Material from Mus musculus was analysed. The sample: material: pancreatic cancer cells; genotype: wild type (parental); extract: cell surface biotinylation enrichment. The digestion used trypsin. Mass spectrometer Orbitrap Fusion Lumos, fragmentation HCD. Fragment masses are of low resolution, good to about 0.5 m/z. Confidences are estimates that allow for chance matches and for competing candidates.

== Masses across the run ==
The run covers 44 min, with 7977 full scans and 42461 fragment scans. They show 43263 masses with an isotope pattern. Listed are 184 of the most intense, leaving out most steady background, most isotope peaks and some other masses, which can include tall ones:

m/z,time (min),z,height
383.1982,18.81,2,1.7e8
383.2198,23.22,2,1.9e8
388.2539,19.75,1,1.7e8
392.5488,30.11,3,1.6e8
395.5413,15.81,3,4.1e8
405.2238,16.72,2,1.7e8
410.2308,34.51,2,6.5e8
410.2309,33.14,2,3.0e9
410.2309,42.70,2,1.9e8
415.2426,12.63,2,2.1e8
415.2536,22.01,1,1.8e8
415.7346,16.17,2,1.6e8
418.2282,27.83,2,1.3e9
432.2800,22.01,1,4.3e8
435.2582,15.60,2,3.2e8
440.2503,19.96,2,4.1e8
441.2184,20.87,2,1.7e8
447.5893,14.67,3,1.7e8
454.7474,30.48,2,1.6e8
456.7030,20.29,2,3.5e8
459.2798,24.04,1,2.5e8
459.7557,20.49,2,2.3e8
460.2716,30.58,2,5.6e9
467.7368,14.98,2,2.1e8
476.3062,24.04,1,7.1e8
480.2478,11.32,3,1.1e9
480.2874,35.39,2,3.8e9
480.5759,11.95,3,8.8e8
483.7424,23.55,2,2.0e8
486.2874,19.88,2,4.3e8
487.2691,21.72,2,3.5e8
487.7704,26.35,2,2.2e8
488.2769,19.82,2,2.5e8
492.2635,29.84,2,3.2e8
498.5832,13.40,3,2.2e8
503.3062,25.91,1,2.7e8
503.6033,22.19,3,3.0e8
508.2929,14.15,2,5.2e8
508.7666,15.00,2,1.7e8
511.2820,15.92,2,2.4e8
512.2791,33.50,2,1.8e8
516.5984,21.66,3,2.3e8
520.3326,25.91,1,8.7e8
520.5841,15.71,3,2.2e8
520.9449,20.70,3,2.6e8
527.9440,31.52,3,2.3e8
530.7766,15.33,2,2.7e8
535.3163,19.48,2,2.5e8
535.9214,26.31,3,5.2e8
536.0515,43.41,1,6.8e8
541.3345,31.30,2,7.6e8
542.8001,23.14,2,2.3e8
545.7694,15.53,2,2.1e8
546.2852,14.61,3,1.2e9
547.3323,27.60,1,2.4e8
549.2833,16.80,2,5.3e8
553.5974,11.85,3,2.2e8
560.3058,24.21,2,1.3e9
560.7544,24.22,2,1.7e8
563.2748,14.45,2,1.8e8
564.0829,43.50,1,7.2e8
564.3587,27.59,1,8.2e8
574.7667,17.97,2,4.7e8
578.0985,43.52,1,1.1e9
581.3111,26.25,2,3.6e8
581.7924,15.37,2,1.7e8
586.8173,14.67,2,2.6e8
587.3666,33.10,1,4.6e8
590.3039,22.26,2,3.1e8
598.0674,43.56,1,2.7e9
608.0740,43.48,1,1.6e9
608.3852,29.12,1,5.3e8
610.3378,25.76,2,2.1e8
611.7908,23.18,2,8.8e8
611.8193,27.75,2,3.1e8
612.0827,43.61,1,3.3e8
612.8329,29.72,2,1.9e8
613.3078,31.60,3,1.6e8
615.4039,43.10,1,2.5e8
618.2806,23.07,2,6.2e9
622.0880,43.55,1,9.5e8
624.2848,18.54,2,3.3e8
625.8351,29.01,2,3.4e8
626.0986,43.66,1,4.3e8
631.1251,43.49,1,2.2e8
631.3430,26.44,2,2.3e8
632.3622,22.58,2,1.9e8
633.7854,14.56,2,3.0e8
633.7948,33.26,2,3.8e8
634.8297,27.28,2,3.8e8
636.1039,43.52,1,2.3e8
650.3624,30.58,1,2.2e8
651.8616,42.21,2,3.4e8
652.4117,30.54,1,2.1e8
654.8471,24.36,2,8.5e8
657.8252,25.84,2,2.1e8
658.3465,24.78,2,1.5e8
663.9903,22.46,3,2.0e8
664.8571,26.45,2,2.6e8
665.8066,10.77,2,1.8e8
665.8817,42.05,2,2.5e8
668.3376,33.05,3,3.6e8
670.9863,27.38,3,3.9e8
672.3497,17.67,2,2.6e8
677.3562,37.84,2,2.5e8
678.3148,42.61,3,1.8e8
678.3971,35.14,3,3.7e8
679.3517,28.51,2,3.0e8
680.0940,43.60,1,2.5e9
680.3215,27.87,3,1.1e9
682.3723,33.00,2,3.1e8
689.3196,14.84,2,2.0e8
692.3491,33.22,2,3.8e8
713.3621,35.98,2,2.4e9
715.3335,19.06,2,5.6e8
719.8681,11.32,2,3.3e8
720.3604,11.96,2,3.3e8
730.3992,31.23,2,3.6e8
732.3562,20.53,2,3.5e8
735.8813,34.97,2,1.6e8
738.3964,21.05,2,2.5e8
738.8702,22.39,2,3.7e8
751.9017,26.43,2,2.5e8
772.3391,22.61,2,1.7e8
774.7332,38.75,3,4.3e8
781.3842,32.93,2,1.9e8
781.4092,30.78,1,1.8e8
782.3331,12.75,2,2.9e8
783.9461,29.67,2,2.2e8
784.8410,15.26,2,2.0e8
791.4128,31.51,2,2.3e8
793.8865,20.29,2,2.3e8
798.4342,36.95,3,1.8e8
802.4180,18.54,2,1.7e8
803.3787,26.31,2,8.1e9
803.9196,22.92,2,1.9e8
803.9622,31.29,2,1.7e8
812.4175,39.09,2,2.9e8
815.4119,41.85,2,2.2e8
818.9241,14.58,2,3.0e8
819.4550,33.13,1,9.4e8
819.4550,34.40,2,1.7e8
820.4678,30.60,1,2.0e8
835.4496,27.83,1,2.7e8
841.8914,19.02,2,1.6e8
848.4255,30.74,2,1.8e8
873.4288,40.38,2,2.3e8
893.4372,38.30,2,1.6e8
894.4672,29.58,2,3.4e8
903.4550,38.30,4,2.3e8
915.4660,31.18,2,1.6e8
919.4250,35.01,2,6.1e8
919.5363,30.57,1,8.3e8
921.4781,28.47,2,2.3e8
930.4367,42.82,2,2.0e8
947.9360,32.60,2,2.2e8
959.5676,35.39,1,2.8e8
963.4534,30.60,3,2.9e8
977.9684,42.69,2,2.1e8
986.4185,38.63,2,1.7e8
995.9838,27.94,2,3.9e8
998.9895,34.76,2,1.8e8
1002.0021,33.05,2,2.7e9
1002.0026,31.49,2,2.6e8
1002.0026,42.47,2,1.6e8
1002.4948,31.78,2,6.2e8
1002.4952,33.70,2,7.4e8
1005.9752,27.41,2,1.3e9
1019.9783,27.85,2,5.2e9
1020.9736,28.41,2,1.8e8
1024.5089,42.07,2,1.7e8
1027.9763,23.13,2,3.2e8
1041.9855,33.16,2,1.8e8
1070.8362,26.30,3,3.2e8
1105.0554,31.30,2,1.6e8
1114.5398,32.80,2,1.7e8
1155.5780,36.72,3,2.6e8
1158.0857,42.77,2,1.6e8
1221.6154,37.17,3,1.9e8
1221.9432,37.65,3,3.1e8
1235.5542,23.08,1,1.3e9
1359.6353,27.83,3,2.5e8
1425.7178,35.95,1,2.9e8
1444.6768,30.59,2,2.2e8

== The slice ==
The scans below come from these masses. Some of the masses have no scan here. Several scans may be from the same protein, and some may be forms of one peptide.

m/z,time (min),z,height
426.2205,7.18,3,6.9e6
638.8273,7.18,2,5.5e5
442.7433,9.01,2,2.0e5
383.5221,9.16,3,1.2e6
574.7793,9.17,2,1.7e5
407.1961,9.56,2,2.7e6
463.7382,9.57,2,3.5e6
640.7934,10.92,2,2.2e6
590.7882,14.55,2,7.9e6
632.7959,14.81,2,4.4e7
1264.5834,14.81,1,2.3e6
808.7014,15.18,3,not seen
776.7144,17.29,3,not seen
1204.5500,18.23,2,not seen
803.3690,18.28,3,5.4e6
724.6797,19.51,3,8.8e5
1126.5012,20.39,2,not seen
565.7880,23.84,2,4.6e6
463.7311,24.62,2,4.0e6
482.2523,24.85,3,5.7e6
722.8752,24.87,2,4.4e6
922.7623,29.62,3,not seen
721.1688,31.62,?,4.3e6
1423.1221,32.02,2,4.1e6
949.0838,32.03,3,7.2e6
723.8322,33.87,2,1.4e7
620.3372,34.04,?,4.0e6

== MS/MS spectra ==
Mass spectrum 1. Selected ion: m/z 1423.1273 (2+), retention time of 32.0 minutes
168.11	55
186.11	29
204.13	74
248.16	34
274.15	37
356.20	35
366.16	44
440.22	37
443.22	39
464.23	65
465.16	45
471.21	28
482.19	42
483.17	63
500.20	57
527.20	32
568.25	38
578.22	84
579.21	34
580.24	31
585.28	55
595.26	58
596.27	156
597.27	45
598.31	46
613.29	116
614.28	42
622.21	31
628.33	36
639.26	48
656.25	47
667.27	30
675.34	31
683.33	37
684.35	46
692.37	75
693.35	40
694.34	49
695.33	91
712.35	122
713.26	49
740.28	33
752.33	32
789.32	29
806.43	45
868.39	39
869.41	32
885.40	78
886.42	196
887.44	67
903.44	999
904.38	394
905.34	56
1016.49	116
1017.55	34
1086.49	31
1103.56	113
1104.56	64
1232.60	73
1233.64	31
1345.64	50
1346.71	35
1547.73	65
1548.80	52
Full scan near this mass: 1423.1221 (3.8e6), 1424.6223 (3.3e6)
Fragment assignments: 248.16 -> y2 +TK, 464.23 -> y4 +SE, 578.22 -> y5 +N, 692.37 -> y6 +N, 806.43 -> y7 +N, 903.44 -> y8 +P, 1016.49 -> y9 +L, 1103.56 -> y10 +S, 1232.60 -> y11 +E, 1345.64 -> y12 +L, 1547.73 -> y14 +SD, 598.31 -> b6, 675.34 -> y6-NH3, 789.32 -> y7-NH3, 885.40 -> y8-H2O, 886.42 -> y8-NH3, 1086.49 -> y10-NH3, 356.20 -> b4-H3PO4, 443.22 -> b5-H3PO4, 500.20 -> b6-H3PO4, 613.29 -> b7-H3PO4, 694.34 -> b7-NH3, 712.35 -> b8-H3PO4, 683.33 -> a7, 579.21 -> y5 iso1, 614.28 -> b7-H3PO4 iso1, 713.26 -> b8-H3PO4 iso1, 887.44 -> y8-NH3 iso1, 904.38 -> y8 iso1, 1017.55 -> y9 iso1, 1104.56 -> y10 iso1, 1233.64 -> y11 iso1, 1346.71 -> y12 iso1, 1548.80 -> y14 iso1
Top hit: NGS(ph)DSGLVGSGSSISDLESLPNNNSETK (35%); NGSDS(ph)GLVGSGSSISDLESLPNNNSETK (20%); NGSDSGLVGSGSS(ph)ISDLESLPNNNSETK (15%); NGSDSGLVGSGS(ph)SISDLESLPNNNSETK (10%)

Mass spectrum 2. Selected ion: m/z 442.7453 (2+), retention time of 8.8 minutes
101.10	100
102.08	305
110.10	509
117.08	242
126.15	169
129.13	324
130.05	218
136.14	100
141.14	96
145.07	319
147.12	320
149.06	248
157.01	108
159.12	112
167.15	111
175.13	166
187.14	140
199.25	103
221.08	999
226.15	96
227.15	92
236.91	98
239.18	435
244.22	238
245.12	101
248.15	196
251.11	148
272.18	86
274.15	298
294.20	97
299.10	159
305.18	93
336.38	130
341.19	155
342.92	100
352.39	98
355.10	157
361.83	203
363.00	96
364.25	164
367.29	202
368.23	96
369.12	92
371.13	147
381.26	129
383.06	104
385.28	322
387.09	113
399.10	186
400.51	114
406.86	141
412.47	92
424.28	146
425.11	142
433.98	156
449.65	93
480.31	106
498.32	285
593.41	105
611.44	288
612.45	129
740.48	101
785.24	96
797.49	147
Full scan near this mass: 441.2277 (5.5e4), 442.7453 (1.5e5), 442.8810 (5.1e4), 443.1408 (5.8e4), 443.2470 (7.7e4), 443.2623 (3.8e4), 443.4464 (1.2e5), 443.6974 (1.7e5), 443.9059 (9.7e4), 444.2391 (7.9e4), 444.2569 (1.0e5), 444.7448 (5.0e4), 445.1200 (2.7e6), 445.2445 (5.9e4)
Fragment assignments: 147.12 -> y1 +K, 248.15 -> y2 +T, 385.28 -> y3 +H, 498.32 -> y4 +L, 611.44 -> y5 +I, 740.48 -> y6 +E, 797.49 -> y7 +G, 145.07 -> b2 +SG, 274.15 -> b3 +E, 129.13 -> y1-H2O, 480.31 -> y4-H2O, 593.41 -> y5-H2O, 117.08 -> a2, 433.98 -> p-H2O++, 110.10 -> immonium H, 612.45 -> y5 iso1
Top hit: SGEILHTK (99%)

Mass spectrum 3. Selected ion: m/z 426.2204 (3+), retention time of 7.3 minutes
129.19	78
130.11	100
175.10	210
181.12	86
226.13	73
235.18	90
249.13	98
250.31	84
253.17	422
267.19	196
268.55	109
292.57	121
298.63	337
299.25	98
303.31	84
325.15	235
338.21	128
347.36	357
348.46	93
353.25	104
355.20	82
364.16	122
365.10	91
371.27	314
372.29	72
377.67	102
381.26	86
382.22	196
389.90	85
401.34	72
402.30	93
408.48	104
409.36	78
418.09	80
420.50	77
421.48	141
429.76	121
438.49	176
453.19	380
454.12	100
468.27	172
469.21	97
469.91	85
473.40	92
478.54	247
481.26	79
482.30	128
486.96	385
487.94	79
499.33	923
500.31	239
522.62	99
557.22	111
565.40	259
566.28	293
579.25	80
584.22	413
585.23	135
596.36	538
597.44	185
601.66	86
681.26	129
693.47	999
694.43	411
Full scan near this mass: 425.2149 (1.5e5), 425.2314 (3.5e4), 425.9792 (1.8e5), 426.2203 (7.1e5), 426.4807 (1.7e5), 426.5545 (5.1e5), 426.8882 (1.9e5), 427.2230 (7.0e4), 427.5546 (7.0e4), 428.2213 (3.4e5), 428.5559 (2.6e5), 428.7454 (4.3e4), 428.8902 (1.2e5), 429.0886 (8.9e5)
Fragment assignments: 303.31 -> y2 +RK, 402.30 -> y3 +V, 499.33 -> y4 +P, 596.36 -> y5 +P, 298.63 -> y5++, 693.47 -> y6 +P, 347.36 -> y6++, 473.40 -> y8++ +HD, 235.18 -> b4++, 584.22 -> b5 +D, 292.57 -> b5++, 681.26 -> b6 +P, 389.90 -> b7++ +P, 129.19 -> y1-H2O, 130.11 -> y1-NH3, 481.26 -> y4-H2O, 482.30 -> y4-NH3, 175.10 -> a2, 420.50 -> p-H2O+++, 500.31 -> y4 iso1, 585.23 -> b5 iso1, 597.44 -> y5 iso1, 694.43 -> y6 iso1
Top hit: MAEHDPPPVRK (99%)

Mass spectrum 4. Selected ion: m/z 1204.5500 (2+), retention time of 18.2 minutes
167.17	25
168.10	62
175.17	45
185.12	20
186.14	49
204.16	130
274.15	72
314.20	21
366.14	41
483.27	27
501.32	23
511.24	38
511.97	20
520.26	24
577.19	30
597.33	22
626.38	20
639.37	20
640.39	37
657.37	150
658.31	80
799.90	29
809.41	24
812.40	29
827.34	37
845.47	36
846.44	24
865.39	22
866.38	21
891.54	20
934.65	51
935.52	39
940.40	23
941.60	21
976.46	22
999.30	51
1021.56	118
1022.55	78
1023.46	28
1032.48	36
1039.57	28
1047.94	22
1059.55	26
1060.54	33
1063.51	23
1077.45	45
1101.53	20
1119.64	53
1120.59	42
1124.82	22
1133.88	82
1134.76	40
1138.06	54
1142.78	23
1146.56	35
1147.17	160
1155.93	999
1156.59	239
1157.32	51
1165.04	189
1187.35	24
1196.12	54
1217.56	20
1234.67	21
Fragment assignments: 175.17 -> y1 +R, 657.37 -> y5, 1039.57 -> y9, 185.12 -> b2 +AL, 845.47 -> b10, 976.46 -> b11 +M, 1157.32 -> b12 +T(ph), 639.37 -> y5-H2O, 640.39 -> y5-NH3, 1021.56 -> y9-H2O, 1234.67 -> y11-NH3, 167.17 -> b2-H2O, 827.34 -> b10-H2O, 1059.55 -> b12-H3PO4, 1156.59 -> b13-H3PO4, 1155.93 -> p-H3PO4++, 658.31 -> y5 iso1, 846.44 -> b10 iso1
Top hit: ALEAGGSTSAMT(ph)PDSPPTPTQRR (40%); ALEAGGSTSAMTPDSPPT(ph)PTQRR (40%); ALEAGGSTSAMTPDS(ph)PPTPTQRR (10%)

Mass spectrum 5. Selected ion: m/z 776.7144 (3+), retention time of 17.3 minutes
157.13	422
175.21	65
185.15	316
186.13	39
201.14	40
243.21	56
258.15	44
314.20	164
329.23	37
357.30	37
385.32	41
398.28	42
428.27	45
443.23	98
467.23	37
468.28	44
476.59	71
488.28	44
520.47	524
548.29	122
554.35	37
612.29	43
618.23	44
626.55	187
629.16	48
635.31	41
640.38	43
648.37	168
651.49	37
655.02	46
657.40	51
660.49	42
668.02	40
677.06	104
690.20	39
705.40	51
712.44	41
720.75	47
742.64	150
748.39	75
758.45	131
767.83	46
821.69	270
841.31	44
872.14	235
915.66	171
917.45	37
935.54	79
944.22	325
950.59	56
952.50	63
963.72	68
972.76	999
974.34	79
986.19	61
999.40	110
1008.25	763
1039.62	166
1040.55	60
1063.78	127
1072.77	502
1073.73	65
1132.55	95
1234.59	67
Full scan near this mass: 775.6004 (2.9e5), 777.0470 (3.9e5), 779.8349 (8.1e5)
Fragment assignments: 175.21 -> y1 +R, 657.40 -> y5, 329.23 -> y5++, 758.45 -> y6 +T, 428.27 -> y7++ +P, 952.50 -> y8 +P, 1039.62 -> y9 +S, 520.47 -> y9++, 626.55 -> y11++ +PD, 677.06 -> y12++ +T, 742.64 -> y13++ +M, 821.69 -> y15++ +SA, 548.29 -> y15+++, 872.14 -> y16++ +T, 915.66 -> y17++ +S, 944.22 -> y18++ +G, 972.76 -> y19++ +G, 1008.25 -> y20++ +A, 1072.77 -> y21++ +E, 185.15 -> b2 +AL, 314.20 -> b3 +E, 385.32 -> b4 +A, 640.38 -> y5-NH3, 1063.78 -> y21-H2O++, 157.13 -> a2 or y1-H2O, 1040.55 -> y9 iso1
Top hit: ALEAGGSTSAMTPDSPPTPTQRR (99%)

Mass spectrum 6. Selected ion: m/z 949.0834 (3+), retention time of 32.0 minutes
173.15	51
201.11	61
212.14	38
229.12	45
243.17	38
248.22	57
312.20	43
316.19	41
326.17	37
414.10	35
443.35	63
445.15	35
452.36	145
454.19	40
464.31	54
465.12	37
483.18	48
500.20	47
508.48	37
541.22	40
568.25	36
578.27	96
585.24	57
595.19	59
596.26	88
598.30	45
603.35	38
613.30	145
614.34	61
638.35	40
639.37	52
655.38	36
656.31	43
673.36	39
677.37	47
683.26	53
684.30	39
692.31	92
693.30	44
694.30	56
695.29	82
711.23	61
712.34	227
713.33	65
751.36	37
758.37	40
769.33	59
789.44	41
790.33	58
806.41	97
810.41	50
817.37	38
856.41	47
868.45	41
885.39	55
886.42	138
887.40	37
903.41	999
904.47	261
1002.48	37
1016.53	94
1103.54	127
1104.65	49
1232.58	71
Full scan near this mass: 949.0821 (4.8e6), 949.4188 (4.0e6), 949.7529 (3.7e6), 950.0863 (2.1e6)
Fragment assignments: 248.22 -> y2 +TK, 464.31 -> y4 +SE, 578.27 -> y5 +N, 692.31 -> y6 +N, 806.41 -> y7 +N, 903.41 -> y8 +P, 452.36 -> y8++, 1016.53 -> y9 +L, 1103.54 -> y10 +S, 1232.58 -> y11 +E, 673.36 -> y12++ +L, 454.19 -> b4, 541.22 -> b5 +S, 711.23 -> b7 +GL, 810.41 -> b8 +V, 885.39 -> y8-H2O, 886.42 -> y8-NH3, 500.20 -> b6-H3PO4, 613.30 -> b7-H3PO4, 694.30 -> b7-NH3, 712.34 -> b8-H3PO4, 769.33 -> b9-H3PO4, 856.41 -> b10-H3PO4, 758.37 -> b17-H3PO4++, 683.26 -> a7, 614.34 -> b7-H3PO4 iso1, 713.33 -> b8-H3PO4 iso1, 887.40 -> y8-NH3 iso1, 904.47 -> y8 iso1, 1104.65 -> y10 iso1
Top hit: NGS(ph)DSGLVGSGSSISDLESLPNNNSETK (75%); NGSDS(ph)GLVGSGSSISDLESLPNNNSETK (20%)

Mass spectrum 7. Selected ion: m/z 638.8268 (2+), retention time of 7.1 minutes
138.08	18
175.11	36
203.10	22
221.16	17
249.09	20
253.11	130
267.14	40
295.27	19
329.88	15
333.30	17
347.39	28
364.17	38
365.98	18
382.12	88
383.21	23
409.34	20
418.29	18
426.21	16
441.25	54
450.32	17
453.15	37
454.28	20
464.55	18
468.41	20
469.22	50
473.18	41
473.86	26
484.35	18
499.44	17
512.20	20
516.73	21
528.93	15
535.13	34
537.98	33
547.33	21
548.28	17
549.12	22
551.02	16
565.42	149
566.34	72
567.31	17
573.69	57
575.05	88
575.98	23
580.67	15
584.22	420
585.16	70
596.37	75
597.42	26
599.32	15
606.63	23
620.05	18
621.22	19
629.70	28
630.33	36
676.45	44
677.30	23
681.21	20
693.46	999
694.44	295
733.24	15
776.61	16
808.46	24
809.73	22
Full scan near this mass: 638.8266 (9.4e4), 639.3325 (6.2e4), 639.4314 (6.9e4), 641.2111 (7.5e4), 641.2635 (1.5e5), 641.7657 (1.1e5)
Same neutral mass as scan 3, at another charge and at about the same time. Recurring here: that scan's b5, y5, y6 and y6++.
Fragment assignments: 596.37 -> y5, 693.46 -> y6 +P, 347.39 -> y6++, 808.46 -> y7 +D, 537.98 -> y9++ +EH, 203.10 -> b2 +MA, 469.22 -> b4 +EH, 584.22 -> b5 +D, 676.45 -> y6-NH3, 175.11 -> a2, 441.25 -> a4, 585.16 -> b5 iso1, 597.42 -> y5 iso1, 677.30 -> y6-NH3 iso1, 694.44 -> y6 iso1
Top hit: MAEHDPPPVRK (99%)

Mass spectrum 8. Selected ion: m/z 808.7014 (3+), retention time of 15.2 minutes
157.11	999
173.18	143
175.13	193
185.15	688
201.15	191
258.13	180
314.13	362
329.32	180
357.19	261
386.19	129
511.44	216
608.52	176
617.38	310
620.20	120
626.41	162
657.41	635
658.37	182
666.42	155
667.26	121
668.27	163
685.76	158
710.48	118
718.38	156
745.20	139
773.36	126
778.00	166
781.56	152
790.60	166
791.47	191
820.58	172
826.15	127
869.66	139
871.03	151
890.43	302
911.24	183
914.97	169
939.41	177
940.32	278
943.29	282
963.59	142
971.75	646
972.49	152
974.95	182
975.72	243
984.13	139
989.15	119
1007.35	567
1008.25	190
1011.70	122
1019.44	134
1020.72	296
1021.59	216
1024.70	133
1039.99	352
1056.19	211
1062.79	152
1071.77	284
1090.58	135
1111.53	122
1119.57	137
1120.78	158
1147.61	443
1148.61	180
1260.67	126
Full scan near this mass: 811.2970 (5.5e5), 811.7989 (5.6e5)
Against scan 5, the neutral mass is about 95.96 Da heavier. Shared peaks include that scan's b2, b3, y1, y5 and y5++. Shifted by that mass, divided by the ion's charge: that scan's y13++ to 790.60, y15++ to 869.66, y17++ to 963.59, y19++ to 1020.72, y20++ to 1056.19.
Fragment assignments: 175.13 -> y1 +R, 657.41 -> y5, 329.32 -> y5++, 1119.57 -> y9, 666.42 -> y11++ +PD, 790.60 -> y13++ +M(ox)T, 826.15 -> y14++ +A, 869.66 -> y15++ +S, 963.59 -> y17++ +ST, 1020.72 -> y19++ +GG, 1056.19 -> y20++ +A, 1120.78 -> y21++ +E, 185.15 -> b2 +AL, 314.13 -> b3 +E, 745.20 -> b16++, 511.44 -> y9-H3PO4++, 617.38 -> y11-H3PO4++, 871.03 -> y16-H3PO4++, 971.75 -> y19-H3PO4++, 1007.35 -> y20-H3PO4++, 1071.77 -> y21-H3PO4++, 357.19 -> a4, 157.11 -> a2 or y1-H2O, 658.37 -> y5 iso1
Top hit: ALEAGGSTSAM(ox)TPDSPPT(ph)PTQRR (65%); ALEAGGSTSAM(ox)TPDS(ph)PPTPTQRR (25%)

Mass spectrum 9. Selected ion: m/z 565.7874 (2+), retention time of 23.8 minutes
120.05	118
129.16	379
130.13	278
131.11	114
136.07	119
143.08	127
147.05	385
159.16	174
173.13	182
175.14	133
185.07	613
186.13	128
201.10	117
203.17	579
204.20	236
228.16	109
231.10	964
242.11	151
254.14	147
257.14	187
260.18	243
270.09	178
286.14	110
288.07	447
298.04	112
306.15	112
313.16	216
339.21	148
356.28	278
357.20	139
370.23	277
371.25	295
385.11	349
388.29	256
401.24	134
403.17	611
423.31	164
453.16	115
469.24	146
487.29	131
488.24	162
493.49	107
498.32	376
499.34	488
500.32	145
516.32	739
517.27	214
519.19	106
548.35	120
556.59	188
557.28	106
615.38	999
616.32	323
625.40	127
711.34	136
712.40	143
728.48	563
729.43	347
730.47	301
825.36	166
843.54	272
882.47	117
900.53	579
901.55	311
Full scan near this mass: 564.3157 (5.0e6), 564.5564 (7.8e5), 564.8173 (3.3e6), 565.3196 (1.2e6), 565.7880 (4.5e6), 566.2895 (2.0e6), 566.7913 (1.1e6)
Fragment assignments: 147.05 -> y1 +K, 260.18 -> y2 +L, 388.29 -> y3 +Q, 516.32 -> y4 +Q, 615.38 -> y5 +V, 728.48 -> y6 +L, 843.54 -> y7 +D, 900.53 -> y8 +G, 231.10 -> b2 +DD, 288.07 -> b3 +G, 403.17 -> b4 +D, 129.16 -> y1-H2O, 370.23 -> y3-H2O, 371.25 -> y3-NH3, 498.32 -> y4-H2O, 882.47 -> y8-H2O, 270.09 -> b3-H2O, 385.11 -> b4-H2O, 203.17 -> a2, 488.24 -> a5, 499.34 -> y4-NH3 or y9-H2O++, 517.27 -> y4 iso1, 616.32 -> y5 iso1, 729.43 -> y6 iso1, 901.55 -> y8 iso1
Top hit: DDGDLVQQLK (99%)

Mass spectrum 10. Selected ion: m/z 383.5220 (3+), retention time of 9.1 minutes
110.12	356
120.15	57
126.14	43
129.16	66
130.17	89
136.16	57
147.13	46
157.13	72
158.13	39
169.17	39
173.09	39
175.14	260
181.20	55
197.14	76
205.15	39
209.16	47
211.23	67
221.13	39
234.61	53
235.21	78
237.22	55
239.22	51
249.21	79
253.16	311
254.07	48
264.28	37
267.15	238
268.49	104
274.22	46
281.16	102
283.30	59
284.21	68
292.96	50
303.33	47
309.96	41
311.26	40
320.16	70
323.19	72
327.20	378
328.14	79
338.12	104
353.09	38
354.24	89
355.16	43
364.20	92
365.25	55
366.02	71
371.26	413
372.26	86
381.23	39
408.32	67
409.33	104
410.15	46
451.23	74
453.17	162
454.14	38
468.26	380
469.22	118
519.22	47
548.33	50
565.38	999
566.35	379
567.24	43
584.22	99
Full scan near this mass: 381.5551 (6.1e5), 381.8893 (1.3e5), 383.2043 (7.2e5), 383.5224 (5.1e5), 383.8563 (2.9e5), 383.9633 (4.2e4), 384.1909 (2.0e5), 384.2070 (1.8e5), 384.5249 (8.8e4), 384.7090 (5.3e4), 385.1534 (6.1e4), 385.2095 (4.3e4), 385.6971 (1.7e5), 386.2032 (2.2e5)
Compared with scan 7, this peptide measures about 128.09 Da lighter. Recurring here: that scan's b5. Moved by the same mass: that scan's y5 to 468.26 (y4 here), y6 to 565.38 (y5 here).
Fragment assignments: 175.14 -> y1 +R, 274.22 -> y2 +V, 371.26 -> y3 +P, 468.26 -> y4 +P, 565.38 -> y5 +P, 409.33 -> y7++ +HD, 584.22 -> b5, 354.24 -> y3-NH3, 110.12 -> immonium H, 372.26 -> y3 iso1, 566.35 -> y5 iso1
Top hit: MAEHDPPPVR (99%)

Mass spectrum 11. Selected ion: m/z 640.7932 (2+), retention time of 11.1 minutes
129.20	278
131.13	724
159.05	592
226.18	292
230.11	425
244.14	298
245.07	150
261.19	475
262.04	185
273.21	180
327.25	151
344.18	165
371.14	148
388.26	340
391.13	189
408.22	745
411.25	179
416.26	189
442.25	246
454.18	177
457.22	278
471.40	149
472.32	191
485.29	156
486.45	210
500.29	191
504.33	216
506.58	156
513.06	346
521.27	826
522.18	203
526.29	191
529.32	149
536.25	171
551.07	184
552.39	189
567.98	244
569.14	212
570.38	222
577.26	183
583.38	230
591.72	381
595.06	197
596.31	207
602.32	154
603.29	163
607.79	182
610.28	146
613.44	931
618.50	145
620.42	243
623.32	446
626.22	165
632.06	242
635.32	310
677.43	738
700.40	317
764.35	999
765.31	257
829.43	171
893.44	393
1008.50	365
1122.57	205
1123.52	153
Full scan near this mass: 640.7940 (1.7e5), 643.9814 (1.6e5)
Fragment assignments: 261.19 -> y2 +NK, 408.22 -> y3 +M(ox), 521.27 -> y4 +I, 620.42 -> y5 +V, 677.43 -> y6 +G, 764.35 -> y7 +S, 893.44 -> y8 +E, 1008.50 -> y9 +D, 1122.57 -> y10 +N, 159.05 -> b2 +SA, 273.21 -> b3 +N, 388.26 -> b4 +D, 129.20 -> y1-H2O, 244.14 -> y2-NH3, 504.33 -> y4-NH3, 602.32 -> y5-H2O, 371.14 -> b4-NH3, 500.29 -> b5-NH3, 131.13 -> a2, 632.06 -> p-H2O++, 522.18 -> y4 iso1, 765.31 -> y7 iso1, 1123.52 -> y10 iso1
Top hit: SANDESGVIM(ox)NK (99%)

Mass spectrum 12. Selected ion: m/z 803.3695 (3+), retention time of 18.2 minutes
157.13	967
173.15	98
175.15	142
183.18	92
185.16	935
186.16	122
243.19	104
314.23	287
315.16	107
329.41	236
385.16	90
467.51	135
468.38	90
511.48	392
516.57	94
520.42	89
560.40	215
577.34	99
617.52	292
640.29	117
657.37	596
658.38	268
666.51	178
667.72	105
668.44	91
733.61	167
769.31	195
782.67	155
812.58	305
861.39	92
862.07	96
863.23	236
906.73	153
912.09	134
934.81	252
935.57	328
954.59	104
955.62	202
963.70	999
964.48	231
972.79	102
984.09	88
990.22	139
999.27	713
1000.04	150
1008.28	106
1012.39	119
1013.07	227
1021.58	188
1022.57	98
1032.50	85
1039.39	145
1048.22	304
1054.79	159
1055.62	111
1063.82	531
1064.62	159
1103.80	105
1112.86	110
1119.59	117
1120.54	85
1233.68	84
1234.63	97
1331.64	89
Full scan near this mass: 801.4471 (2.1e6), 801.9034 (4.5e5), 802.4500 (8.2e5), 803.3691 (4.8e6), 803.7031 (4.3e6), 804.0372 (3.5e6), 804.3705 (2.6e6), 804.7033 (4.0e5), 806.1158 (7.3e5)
Relative to scan 5, this peptide measures about 79.97 Da heavier. Shared peaks include scan 5's b2, b3, b4, y1, y5 and y5++. Shifted by that mass, divided by the ion's charge: scan 5's y8 to 1032.50, y9 to 1119.59, y11++ to 666.51, y13++ to 782.67, y15++ to 861.39.
Fragment assignments: 175.15 -> y1 +R, 560.40 -> y4 +TQR, 657.37 -> y5 +P, 329.41 -> y5++, 935.57 -> y7 +PT(ph), 1032.50 -> y8 +P, 1119.59 -> y9 +S, 1234.63 -> y10 +D, 1331.64 -> y11 +P, 666.51 -> y11++, 782.67 -> y13++ +MT, 861.39 -> y15++ +SA, 912.09 -> y16++ +T, 955.62 -> y17++ +S, 984.09 -> y18++ +G, 1012.39 -> y19++ +G, 1048.22 -> y20++ +A, 1112.86 -> y21++ +E, 185.16 -> b2 +AL, 314.23 -> b3 +E, 385.16 -> b4 +A, 1021.58 -> y9-H3PO4, 511.48 -> y9-H3PO4++, 1233.68 -> y11-H3PO4, 617.52 -> y11-H3PO4++, 733.61 -> y13-H3PO4++, 812.58 -> y15-H3PO4++, 906.73 -> y17-H3PO4++, 963.70 -> y19-H3PO4++, 999.27 -> y20-H3PO4++, 1063.82 -> y21-H3PO4++, 157.13 -> a2 or y1-H2O, 658.38 -> y5 iso1, 1022.57 -> y9-H3PO4 iso1, 1120.54 -> y9 iso1
Top hit: ALEAGGSTSAMTPDSPPT(ph)PTQRR (85%); ALEAGGSTSAMTPDS(ph)PPTPTQRR (5%)

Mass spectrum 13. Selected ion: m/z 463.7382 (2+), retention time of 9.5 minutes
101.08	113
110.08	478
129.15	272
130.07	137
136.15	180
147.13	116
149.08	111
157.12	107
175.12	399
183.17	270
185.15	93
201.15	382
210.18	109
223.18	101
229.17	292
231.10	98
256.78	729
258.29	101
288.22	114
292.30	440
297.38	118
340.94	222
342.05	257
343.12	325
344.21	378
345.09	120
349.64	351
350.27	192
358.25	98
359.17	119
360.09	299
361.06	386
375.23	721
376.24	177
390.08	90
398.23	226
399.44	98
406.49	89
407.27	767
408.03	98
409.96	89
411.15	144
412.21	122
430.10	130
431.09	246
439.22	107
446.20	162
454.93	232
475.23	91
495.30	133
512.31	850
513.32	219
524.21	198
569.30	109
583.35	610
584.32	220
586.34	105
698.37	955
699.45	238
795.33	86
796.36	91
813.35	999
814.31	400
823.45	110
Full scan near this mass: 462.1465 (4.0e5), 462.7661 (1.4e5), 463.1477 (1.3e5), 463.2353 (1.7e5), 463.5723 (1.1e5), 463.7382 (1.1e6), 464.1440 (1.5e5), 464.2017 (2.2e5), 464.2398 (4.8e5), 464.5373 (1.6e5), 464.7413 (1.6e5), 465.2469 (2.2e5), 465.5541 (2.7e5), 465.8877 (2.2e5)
Fragment assignments: 175.12 -> y1 +R, 288.22 -> y2 +L, 375.23 -> y3 +S, 512.31 -> y4 +H, 256.78 -> y4++, 583.35 -> y5 +A, 292.30 -> y5++, 698.37 -> y6 +D, 349.64 -> y6++, 813.35 -> y7 +D, 407.27 -> y7++, 229.17 -> b2 +LD, 344.21 -> b3 +D, 157.12 -> y1-H2O, 358.25 -> y3-NH3, 495.30 -> y4-NH3, 796.36 -> y7-NH3, 201.15 -> a2, 454.93 -> p-H2O++, 110.08 -> immonium H, 376.24 -> y3 iso1, 513.32 -> y4 iso1, 584.32 -> y5 iso1, 699.45 -> y6 iso1, 814.31 -> y7 iso1
Top hit: LDDAHSLR (99%)

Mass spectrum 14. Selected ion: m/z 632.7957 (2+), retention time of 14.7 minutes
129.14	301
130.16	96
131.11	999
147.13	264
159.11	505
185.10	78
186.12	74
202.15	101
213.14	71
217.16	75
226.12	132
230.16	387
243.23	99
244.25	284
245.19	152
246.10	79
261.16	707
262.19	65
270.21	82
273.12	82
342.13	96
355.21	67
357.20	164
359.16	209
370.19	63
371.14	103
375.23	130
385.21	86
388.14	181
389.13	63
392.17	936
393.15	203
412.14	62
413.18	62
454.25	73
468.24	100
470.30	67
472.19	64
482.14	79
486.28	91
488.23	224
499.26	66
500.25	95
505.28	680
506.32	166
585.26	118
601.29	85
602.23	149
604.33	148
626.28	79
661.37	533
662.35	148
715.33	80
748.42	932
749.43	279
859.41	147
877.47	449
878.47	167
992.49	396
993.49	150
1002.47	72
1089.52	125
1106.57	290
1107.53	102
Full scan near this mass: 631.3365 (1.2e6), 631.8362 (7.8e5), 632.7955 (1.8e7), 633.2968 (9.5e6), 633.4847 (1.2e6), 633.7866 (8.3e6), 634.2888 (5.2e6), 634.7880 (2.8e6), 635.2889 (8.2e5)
Against scan 11, this peptide measures about 15.99 Da lighter. Shared peaks include that scan's b2, b3, b4 and y2. Moved by the same mass: that scan's y3 to 392.17, y4 to 505.28, y5 to 604.33, y6 to 661.37, y7 to 748.42.
Fragment assignments: 147.13 -> y1 +K, 261.16 -> y2 +N, 392.17 -> y3 +M, 505.28 -> y4 +I, 604.33 -> y5 +V, 661.37 -> y6 +G, 748.42 -> y7 +S, 877.47 -> y8 +E, 992.49 -> y9 +D, 1106.57 -> y10 +N, 159.11 -> b2 +SA, 273.12 -> b3 +N, 388.14 -> b4 +D, 129.14 -> y1-H2O, 243.23 -> y2-H2O, 488.23 -> y4-NH3, 859.41 -> y8-H2O, 1089.52 -> y10-NH3, 370.19 -> b4-H2O, 371.14 -> b4-NH3, 499.26 -> b5-H2O, 500.25 -> b5-NH3, 131.11 -> a2, 389.13 -> b4 iso1, 393.15 -> y3 iso1, 506.32 -> y4 iso1, 662.35 -> y6 iso1, 749.43 -> y7 iso1, 878.47 -> y8 iso1, 993.49 -> y9 iso1, 1107.53 -> y10 iso1
Top hit: SANDESGVIMNK (99%)

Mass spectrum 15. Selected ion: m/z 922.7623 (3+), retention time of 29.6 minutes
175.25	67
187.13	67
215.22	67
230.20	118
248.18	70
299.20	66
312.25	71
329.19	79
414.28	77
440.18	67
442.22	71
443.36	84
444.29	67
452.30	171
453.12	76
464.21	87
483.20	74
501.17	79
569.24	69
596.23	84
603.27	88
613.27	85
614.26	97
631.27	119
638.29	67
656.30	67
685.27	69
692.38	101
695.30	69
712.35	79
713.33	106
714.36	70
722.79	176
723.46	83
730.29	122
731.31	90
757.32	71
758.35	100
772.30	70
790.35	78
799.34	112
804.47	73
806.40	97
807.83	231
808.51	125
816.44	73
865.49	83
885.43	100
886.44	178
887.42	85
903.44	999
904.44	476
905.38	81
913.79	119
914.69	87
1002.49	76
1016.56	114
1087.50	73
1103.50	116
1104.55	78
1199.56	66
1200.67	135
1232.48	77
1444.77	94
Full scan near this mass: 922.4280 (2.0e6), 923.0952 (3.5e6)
Fragment assignments: 248.18 -> y2 +TK, 464.21 -> y4 +SE, 692.38 -> y6 +NN, 806.40 -> y7 +N, 903.44 -> y8 +P, 452.30 -> y8++, 1016.56 -> y9 +L, 1103.50 -> y10 +S, 1232.48 -> y11 +E, 631.27 -> b7, 730.29 -> b8 +V, 230.20 -> y2-H2O, 885.43 -> y8-H2O, 886.44 -> y8-NH3, 865.49 -> y16-H2O++, 501.17 -> b6-NH3, 613.27 -> b7-H2O, 614.26 -> b7-NH3, 712.35 -> b8-H2O, 713.33 -> b8-NH3, 1087.50 -> b13-H2O, 1200.67 -> b14-H2O, 758.35 -> b17-H2O++, 603.27 -> a7, 887.42 -> y8-NH3 iso1, 904.44 -> y8 iso1, 1104.55 -> y10 iso1
Top hit: NGSDSGLVGSGSSISDLESLPNNNSETK via the M+1 peak (90%)

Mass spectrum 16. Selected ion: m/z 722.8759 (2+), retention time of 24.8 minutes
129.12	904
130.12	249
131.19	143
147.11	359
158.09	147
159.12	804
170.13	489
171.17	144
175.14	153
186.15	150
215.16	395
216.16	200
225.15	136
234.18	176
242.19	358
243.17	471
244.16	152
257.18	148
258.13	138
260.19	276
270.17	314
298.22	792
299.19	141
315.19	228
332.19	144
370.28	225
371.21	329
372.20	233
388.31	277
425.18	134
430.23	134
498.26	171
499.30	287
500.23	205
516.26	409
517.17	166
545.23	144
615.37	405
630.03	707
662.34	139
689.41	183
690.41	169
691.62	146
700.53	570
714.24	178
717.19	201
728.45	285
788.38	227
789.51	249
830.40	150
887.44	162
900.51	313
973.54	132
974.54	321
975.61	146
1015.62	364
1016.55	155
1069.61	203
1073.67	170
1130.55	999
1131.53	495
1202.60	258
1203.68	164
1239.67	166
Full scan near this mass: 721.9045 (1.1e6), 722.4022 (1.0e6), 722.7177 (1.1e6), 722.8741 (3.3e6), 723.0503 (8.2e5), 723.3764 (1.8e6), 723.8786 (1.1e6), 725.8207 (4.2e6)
Relative to scan 9, the neutral mass is about 314.18 Da heavier. Shared peaks include that scan's y1, y2, y3, y4, y5, y6 and y8. Shifted by that mass: that scan's b2 to 545.23 (b4 here), b4 to 717.19 (b6 here).
Fragment assignments: 147.11 -> y1 +K, 260.19 -> y2 +L, 388.31 -> y3 +Q, 516.26 -> y4 +Q, 615.37 -> y5 +V, 728.45 -> y6 +L, 900.51 -> y8 +GD, 1015.62 -> y9 +D, 1130.55 -> y10 +D, 630.03 -> y11++ +K, 315.19 -> b2 +WK, 430.23 -> b3 +D, 545.23 -> b4 +D, 717.19 -> b6 +GD, 830.40 -> b7 +L, 129.12 -> y1-H2O, 242.19 -> y2-H2O, 243.17 -> y2-NH3, 370.28 -> y3-H2O, 371.21 -> y3-NH3, 498.26 -> y4-H2O, 298.22 -> b2-NH3, 499.30 -> y4-NH3 or y9-H2O++, 517.17 -> y4 iso1, 1016.55 -> y9 iso1, 1131.53 -> y10 iso1
Top hit: WKDDGDLVQQLK (99%)

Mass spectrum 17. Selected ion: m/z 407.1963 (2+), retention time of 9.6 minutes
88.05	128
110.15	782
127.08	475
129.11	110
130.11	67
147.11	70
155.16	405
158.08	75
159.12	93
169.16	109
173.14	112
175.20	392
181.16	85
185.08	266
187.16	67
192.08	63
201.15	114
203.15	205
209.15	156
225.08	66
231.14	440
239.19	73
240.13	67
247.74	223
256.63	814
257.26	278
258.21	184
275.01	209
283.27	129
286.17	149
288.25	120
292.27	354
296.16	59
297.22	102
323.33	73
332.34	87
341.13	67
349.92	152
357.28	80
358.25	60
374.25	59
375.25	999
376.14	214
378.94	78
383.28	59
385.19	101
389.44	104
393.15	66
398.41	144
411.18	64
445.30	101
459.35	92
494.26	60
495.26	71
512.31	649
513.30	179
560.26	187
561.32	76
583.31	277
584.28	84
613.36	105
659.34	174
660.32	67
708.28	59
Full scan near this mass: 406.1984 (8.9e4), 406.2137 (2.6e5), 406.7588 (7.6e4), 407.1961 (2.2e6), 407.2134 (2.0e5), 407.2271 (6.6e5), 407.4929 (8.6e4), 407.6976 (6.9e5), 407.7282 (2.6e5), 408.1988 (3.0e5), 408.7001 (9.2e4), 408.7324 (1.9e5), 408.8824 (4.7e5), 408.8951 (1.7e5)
Compared with scan 13, this peptide measures about 113.08 Da lighter. The two peak together, so the shorter may have broken off the longer in the ion source. The peaks in common include scan 13's y1, y2, y3, y4, y4++, y5, y5++ and y6++. Moved by the same mass: scan 13's b3 to 231.14 (b2 here).
Fragment assignments: 175.20 -> y1 +R, 288.25 -> y2 +L, 375.25 -> y3 +S, 512.31 -> y4 +H, 256.63 -> y4++, 583.31 -> y5 +A, 292.27 -> y5++, 349.92 -> y6++ +D, 231.14 -> b2 +DD, 158.08 -> y1-NH3, 357.28 -> y3-H2O, 494.26 -> y4-H2O, 495.26 -> y4-NH3, 88.05 -> a1, 203.15 -> a2, 411.18 -> a4, 398.41 -> p-H2O++, 110.15 -> immonium H, 376.14 -> y3 iso1, 513.30 -> y4 iso1, 584.28 -> y5 iso1
Top hit: DDAHSLR (99%)

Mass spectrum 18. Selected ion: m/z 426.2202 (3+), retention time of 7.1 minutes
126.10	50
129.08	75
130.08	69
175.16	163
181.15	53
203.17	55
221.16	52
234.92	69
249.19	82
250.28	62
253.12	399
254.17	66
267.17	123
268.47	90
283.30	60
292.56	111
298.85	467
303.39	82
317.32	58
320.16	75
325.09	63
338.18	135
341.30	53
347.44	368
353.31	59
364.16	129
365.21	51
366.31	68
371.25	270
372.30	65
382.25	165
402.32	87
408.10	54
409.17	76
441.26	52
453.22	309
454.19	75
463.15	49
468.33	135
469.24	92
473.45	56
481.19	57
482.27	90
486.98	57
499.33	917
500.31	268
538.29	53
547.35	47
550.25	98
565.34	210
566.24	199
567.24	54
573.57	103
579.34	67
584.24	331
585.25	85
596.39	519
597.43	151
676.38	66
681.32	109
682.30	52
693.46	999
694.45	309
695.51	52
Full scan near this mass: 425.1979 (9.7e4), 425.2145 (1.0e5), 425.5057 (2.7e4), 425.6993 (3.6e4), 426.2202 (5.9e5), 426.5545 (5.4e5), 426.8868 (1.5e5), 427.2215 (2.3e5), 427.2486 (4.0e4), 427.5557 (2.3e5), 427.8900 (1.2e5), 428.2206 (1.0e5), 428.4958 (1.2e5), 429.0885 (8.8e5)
The same neutral mass as scan 7, in a different charge state and at about the same time. The peaks in common include scan 7's b2, b5, y5, y6 and y6++.
Fragment assignments: 402.32 -> y3 +VRK, 499.33 -> y4 +P, 596.39 -> y5 +P, 298.85 -> y5++, 693.46 -> y6 +P, 347.44 -> y6++, 473.45 -> y8++ +HD, 573.57 -> y10++ +AE, 203.17 -> b2 +MA, 584.24 -> b5 +EHD, 292.56 -> b5++, 681.32 -> b6 +P, 341.30 -> b6++, 129.08 -> y1-H2O, 175.16 -> a2, 500.31 -> y4 iso1, 585.25 -> b5 iso1, 597.43 -> y5 iso1, 682.30 -> b6 iso1, 694.45 -> y6 iso1
Top hit: MAEHDPPPVRK (99%)

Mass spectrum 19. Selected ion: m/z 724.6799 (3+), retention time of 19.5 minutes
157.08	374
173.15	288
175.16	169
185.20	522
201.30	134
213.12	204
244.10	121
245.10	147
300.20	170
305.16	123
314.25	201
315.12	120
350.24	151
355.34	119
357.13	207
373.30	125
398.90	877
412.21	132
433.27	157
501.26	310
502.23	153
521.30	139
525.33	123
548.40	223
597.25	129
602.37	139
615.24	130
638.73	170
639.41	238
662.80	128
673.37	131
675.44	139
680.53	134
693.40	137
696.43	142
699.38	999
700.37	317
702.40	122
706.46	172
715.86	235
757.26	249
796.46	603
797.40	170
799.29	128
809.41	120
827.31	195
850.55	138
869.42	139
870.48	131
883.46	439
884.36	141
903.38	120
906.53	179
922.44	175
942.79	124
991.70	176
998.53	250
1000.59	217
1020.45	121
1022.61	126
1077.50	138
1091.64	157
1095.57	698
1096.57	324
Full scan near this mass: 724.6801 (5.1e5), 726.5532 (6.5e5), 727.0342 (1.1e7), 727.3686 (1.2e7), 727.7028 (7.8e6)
Compared with scan 5, the neutral mass is about 156.10 Da lighter. Recurring here: that scan's b2, b3 and y1. Shifted by that mass, divided by the ion's charge: scan 5's y5 to 501.26 (y4 here), y6 to 602.37 (y5 here), y7++ to 350.24 (y6++ here), y8 to 796.46 (y7 here), y9 to 883.46 (y8 here).
Fragment assignments: 175.16 -> y1 +R, 501.26 -> y4 +PTQ, 602.37 -> y5 +T, 699.38 -> y6 +P, 350.24 -> y6++, 796.46 -> y7 +P, 398.90 -> y7++, 883.46 -> y8 +S, 998.53 -> y9 +D, 1095.57 -> y10 +P, 548.40 -> y10++, 185.20 -> b2 +AL, 314.25 -> b3 +E, 1077.50 -> b12, 157.08 -> a2 or y1-H2O, 700.37 -> y6 iso1, 797.40 -> y7 iso1, 884.36 -> y8 iso1, 1096.57 -> y10 iso1
Top hit: ALEAGGSTSAMTPDSPPTPTQR (90%)

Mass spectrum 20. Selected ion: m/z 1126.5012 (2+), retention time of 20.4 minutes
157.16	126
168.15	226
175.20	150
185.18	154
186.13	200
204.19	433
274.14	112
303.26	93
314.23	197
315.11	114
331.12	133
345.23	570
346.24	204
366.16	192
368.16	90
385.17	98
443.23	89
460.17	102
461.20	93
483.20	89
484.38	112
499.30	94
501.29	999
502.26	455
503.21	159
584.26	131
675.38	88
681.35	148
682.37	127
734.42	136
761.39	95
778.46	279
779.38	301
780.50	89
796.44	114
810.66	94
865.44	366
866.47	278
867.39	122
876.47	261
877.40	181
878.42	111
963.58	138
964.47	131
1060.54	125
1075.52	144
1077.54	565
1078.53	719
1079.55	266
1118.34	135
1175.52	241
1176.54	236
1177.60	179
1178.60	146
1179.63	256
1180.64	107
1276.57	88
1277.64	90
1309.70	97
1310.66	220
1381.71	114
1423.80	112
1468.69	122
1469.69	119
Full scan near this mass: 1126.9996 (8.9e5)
Relative to scan 19, this peptide measures about 79.97 Da heavier. Recurring here: that scan's b2, b3, y1 and y4. Shifted by that mass: scan 19's y5 to 682.37, y6 to 779.38, y7 to 876.47, y8 to 963.58, y9 to 1078.53.
Fragment assignments: 175.20 -> y1 +R, 303.26 -> y2 +Q, 501.29 -> y4 +PT, 682.37 -> y5 +T(ph), 779.38 -> y6 +P, 876.47 -> y7 +P, 963.58 -> y8 +S, 1078.53 -> y9 +D, 1175.52 -> y10 +P, 1276.57 -> y11 +T, 185.18 -> b2 +AL, 314.23 -> b3 +E, 385.17 -> b4 +A, 499.30 -> b6 +GG, 484.38 -> y4-NH3, 681.35 -> y6-H3PO4, 761.39 -> y6-H2O, 778.46 -> y7-H3PO4, 865.44 -> y8-H3PO4, 1060.54 -> y9-H2O, 1309.70 -> y12-H3PO4, 734.42 -> y14-H3PO4++, 157.16 -> a2 or y1-H2O, 502.26 -> y4 iso1, 780.50 -> y6 iso1, 877.40 -> y7 iso1, 1079.55 -> y9 iso1
Top hit: ALEAGGSTSAMTPDSPPT(ph)PTQR (90%)

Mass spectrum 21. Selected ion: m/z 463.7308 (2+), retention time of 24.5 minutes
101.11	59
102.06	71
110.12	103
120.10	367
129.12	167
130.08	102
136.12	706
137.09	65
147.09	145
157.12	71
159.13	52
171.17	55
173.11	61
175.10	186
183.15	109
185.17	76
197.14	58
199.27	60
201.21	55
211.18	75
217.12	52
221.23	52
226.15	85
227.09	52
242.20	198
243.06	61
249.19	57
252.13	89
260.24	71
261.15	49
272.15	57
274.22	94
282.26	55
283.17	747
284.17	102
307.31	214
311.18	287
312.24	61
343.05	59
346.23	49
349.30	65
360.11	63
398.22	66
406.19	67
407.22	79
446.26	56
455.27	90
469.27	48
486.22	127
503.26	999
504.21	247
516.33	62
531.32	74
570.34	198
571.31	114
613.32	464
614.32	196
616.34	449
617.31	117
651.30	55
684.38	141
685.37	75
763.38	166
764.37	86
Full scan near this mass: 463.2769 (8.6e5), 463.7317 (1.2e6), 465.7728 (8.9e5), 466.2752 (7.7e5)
Fragment assignments: 175.10 -> y1 +R, 503.26 -> y4 +PQC, 252.13 -> y4++, 616.34 -> y5 +I, 763.38 -> y6 +F, 311.18 -> b2 +YF, 157.12 -> y1-H2O, 486.22 -> y4-NH3, 283.17 -> a2, 120.10 -> immonium F, 504.21 -> y4 iso1, 617.31 -> y5 iso1, 764.37 -> y6 iso1
Top hit: YFIPQCR (98%)

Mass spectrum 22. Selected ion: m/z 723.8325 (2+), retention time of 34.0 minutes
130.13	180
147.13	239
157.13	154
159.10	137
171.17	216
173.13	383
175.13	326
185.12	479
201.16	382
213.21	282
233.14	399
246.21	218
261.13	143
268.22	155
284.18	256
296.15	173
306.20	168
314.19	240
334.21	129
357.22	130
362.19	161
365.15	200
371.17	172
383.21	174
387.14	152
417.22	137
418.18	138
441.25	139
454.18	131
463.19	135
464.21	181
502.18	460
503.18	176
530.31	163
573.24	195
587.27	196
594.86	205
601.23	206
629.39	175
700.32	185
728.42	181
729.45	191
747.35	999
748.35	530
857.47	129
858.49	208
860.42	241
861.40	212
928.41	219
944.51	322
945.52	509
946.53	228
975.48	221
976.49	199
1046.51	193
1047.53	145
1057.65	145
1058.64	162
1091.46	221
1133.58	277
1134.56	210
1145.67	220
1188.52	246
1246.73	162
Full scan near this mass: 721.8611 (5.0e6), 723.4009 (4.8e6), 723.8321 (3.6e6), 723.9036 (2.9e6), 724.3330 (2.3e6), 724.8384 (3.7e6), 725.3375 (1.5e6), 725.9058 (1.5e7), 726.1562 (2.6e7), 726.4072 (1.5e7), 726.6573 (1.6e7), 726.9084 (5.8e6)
Fragment assignments: 147.13 -> y1 +K, 246.21 -> y2 +V, 464.21 -> y4 +CD, 747.35 -> y6 +PW, 860.42 -> y7 +L, 975.48 -> y8 +D, 1046.51 -> y9 +A, 1133.58 -> y10 +S, 213.21 -> b2 +DP, 314.19 -> b3 +T, 587.27 -> b6 +SAD, 700.32 -> b7 +L, 130.13 -> y1-NH3, 296.15 -> b3-H2O, 383.21 -> b4-H2O, 454.18 -> b5-H2O, 185.12 -> a2, 159.10 -> immonium W, 748.35 -> y6 iso1, 1047.53 -> y9 iso1, 1134.56 -> y10 iso1
Top hit: DPTSADLPWCDVK (99%)

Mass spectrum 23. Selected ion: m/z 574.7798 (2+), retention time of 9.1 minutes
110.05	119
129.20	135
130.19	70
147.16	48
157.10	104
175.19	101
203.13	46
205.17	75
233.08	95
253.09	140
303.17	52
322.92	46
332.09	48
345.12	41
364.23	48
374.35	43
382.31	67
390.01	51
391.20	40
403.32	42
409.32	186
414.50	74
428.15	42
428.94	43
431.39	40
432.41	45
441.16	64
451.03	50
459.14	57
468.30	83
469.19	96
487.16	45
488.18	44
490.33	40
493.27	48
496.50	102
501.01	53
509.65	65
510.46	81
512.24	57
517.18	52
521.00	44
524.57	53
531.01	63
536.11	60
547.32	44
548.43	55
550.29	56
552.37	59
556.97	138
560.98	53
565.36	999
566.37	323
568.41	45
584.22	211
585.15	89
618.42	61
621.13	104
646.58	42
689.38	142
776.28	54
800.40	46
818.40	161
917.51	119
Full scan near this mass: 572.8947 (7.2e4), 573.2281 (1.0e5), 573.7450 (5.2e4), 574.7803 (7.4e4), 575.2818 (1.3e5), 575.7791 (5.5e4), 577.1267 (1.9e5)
Same neutral mass as scan 10, in a different charge state and at about the same time. Recurring here: that scan's b5, y4, y5 and y7++.
Fragment assignments: 468.30 -> y4, 565.36 -> y5 +P, 409.32 -> y7++ +HD, 203.13 -> b2 +MA, 332.09 -> b3 +E, 469.19 -> b4 +H, 584.22 -> b5 +D, 157.10 -> y1-H2O, 547.32 -> y5-H2O, 800.40 -> y7-NH3, 441.16 -> a4, 175.19 -> y1 or a2, 110.05 -> immonium H, 585.15 -> b5 iso1
Top hit: MAEHDPPPVR (99%)

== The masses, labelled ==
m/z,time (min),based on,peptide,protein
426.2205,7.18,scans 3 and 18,MAEHDPPPVRK,Ifngr1
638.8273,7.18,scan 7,MAEHDPPPVRK,Ifngr1
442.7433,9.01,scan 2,SGEILHTK,Ifngr1
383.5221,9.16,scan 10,MAEHDPPPVR,Ifngr1
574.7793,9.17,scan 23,MAEHDPPPVR,Ifngr1
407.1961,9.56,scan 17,DDAHSLR,Raet1e (or a close relative)
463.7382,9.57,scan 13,LDDAHSLR,Raet1e (or a close relative)
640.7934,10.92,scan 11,SANDESGVIM(ox)NK,Raet1e (or a close relative)
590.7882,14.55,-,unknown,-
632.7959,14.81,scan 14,SANDESGVIMNK,Raet1e (or a close relative)
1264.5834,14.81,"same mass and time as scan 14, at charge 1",SANDESGVIMNK,Raet1e (or a close relative)
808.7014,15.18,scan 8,ALEAGGSTSAM(ox)TPDSPPT(ph)PTQRR (site uncertain),Ifngr1
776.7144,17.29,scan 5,ALEAGGSTSAMTPDSPPTPTQRR,Ifngr1
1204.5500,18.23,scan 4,ALEAGGSTSAMT(ph)PDSPPTPTQRR (site uncertain),Ifngr1
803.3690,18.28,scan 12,ALEAGGSTSAMTPDSPPT(ph)PTQRR (site uncertain),Ifngr1
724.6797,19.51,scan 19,ALEAGGSTSAMTPDSPPTPTQR,Ifngr1
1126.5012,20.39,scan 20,ALEAGGSTSAMTPDSPPT(ph)PTQR,Ifngr1
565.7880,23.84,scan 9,DDGDLVQQLK,Raet1e
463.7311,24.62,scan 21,YFIPQCR,Raet1e
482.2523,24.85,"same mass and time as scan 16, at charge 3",WKDDGDLVQQLK,Raet1e
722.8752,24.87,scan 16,WKDDGDLVQQLK,Raet1e
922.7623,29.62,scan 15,NGSDSGLVGSGSSISDLESLPNNNSETK via the M+1 peak,Ifngr1
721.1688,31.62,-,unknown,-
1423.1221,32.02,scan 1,NGS(ph)DSGLVGSGSSISDLESLPNNNSETK (only a guess),"Ifngr1, if the peptide is right"
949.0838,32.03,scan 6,NGS(ph)DSGLVGSGSSISDLESLPNNNSETK (site uncertain),Ifngr1
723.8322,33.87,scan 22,DPTSADLPWCDVK,Raet1e
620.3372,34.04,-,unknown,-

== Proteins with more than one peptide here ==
- Scans 2, 3, 4, 5, 6, 7, 8, 10, 12, 15, 18, 19, 20 and 23: 6 peptides of Interferon gamma receptor 1 (Ifngr1, P15261). These scans cover residues 188-195, 356-378 and 400-438 of its 477 residues. Scan 1 may belong here too.
- Scans 9, 11, 13, 14, 16, 17, 21 and 22: 7 peptides of Retinoic acid early-inducible protein 1-epsilon (Raet1e, Q9CZQ6). These scans cover residues 29-36, 43-55 and 159-189 of its 251 residues. 3 of the peptides could also come from a close relative.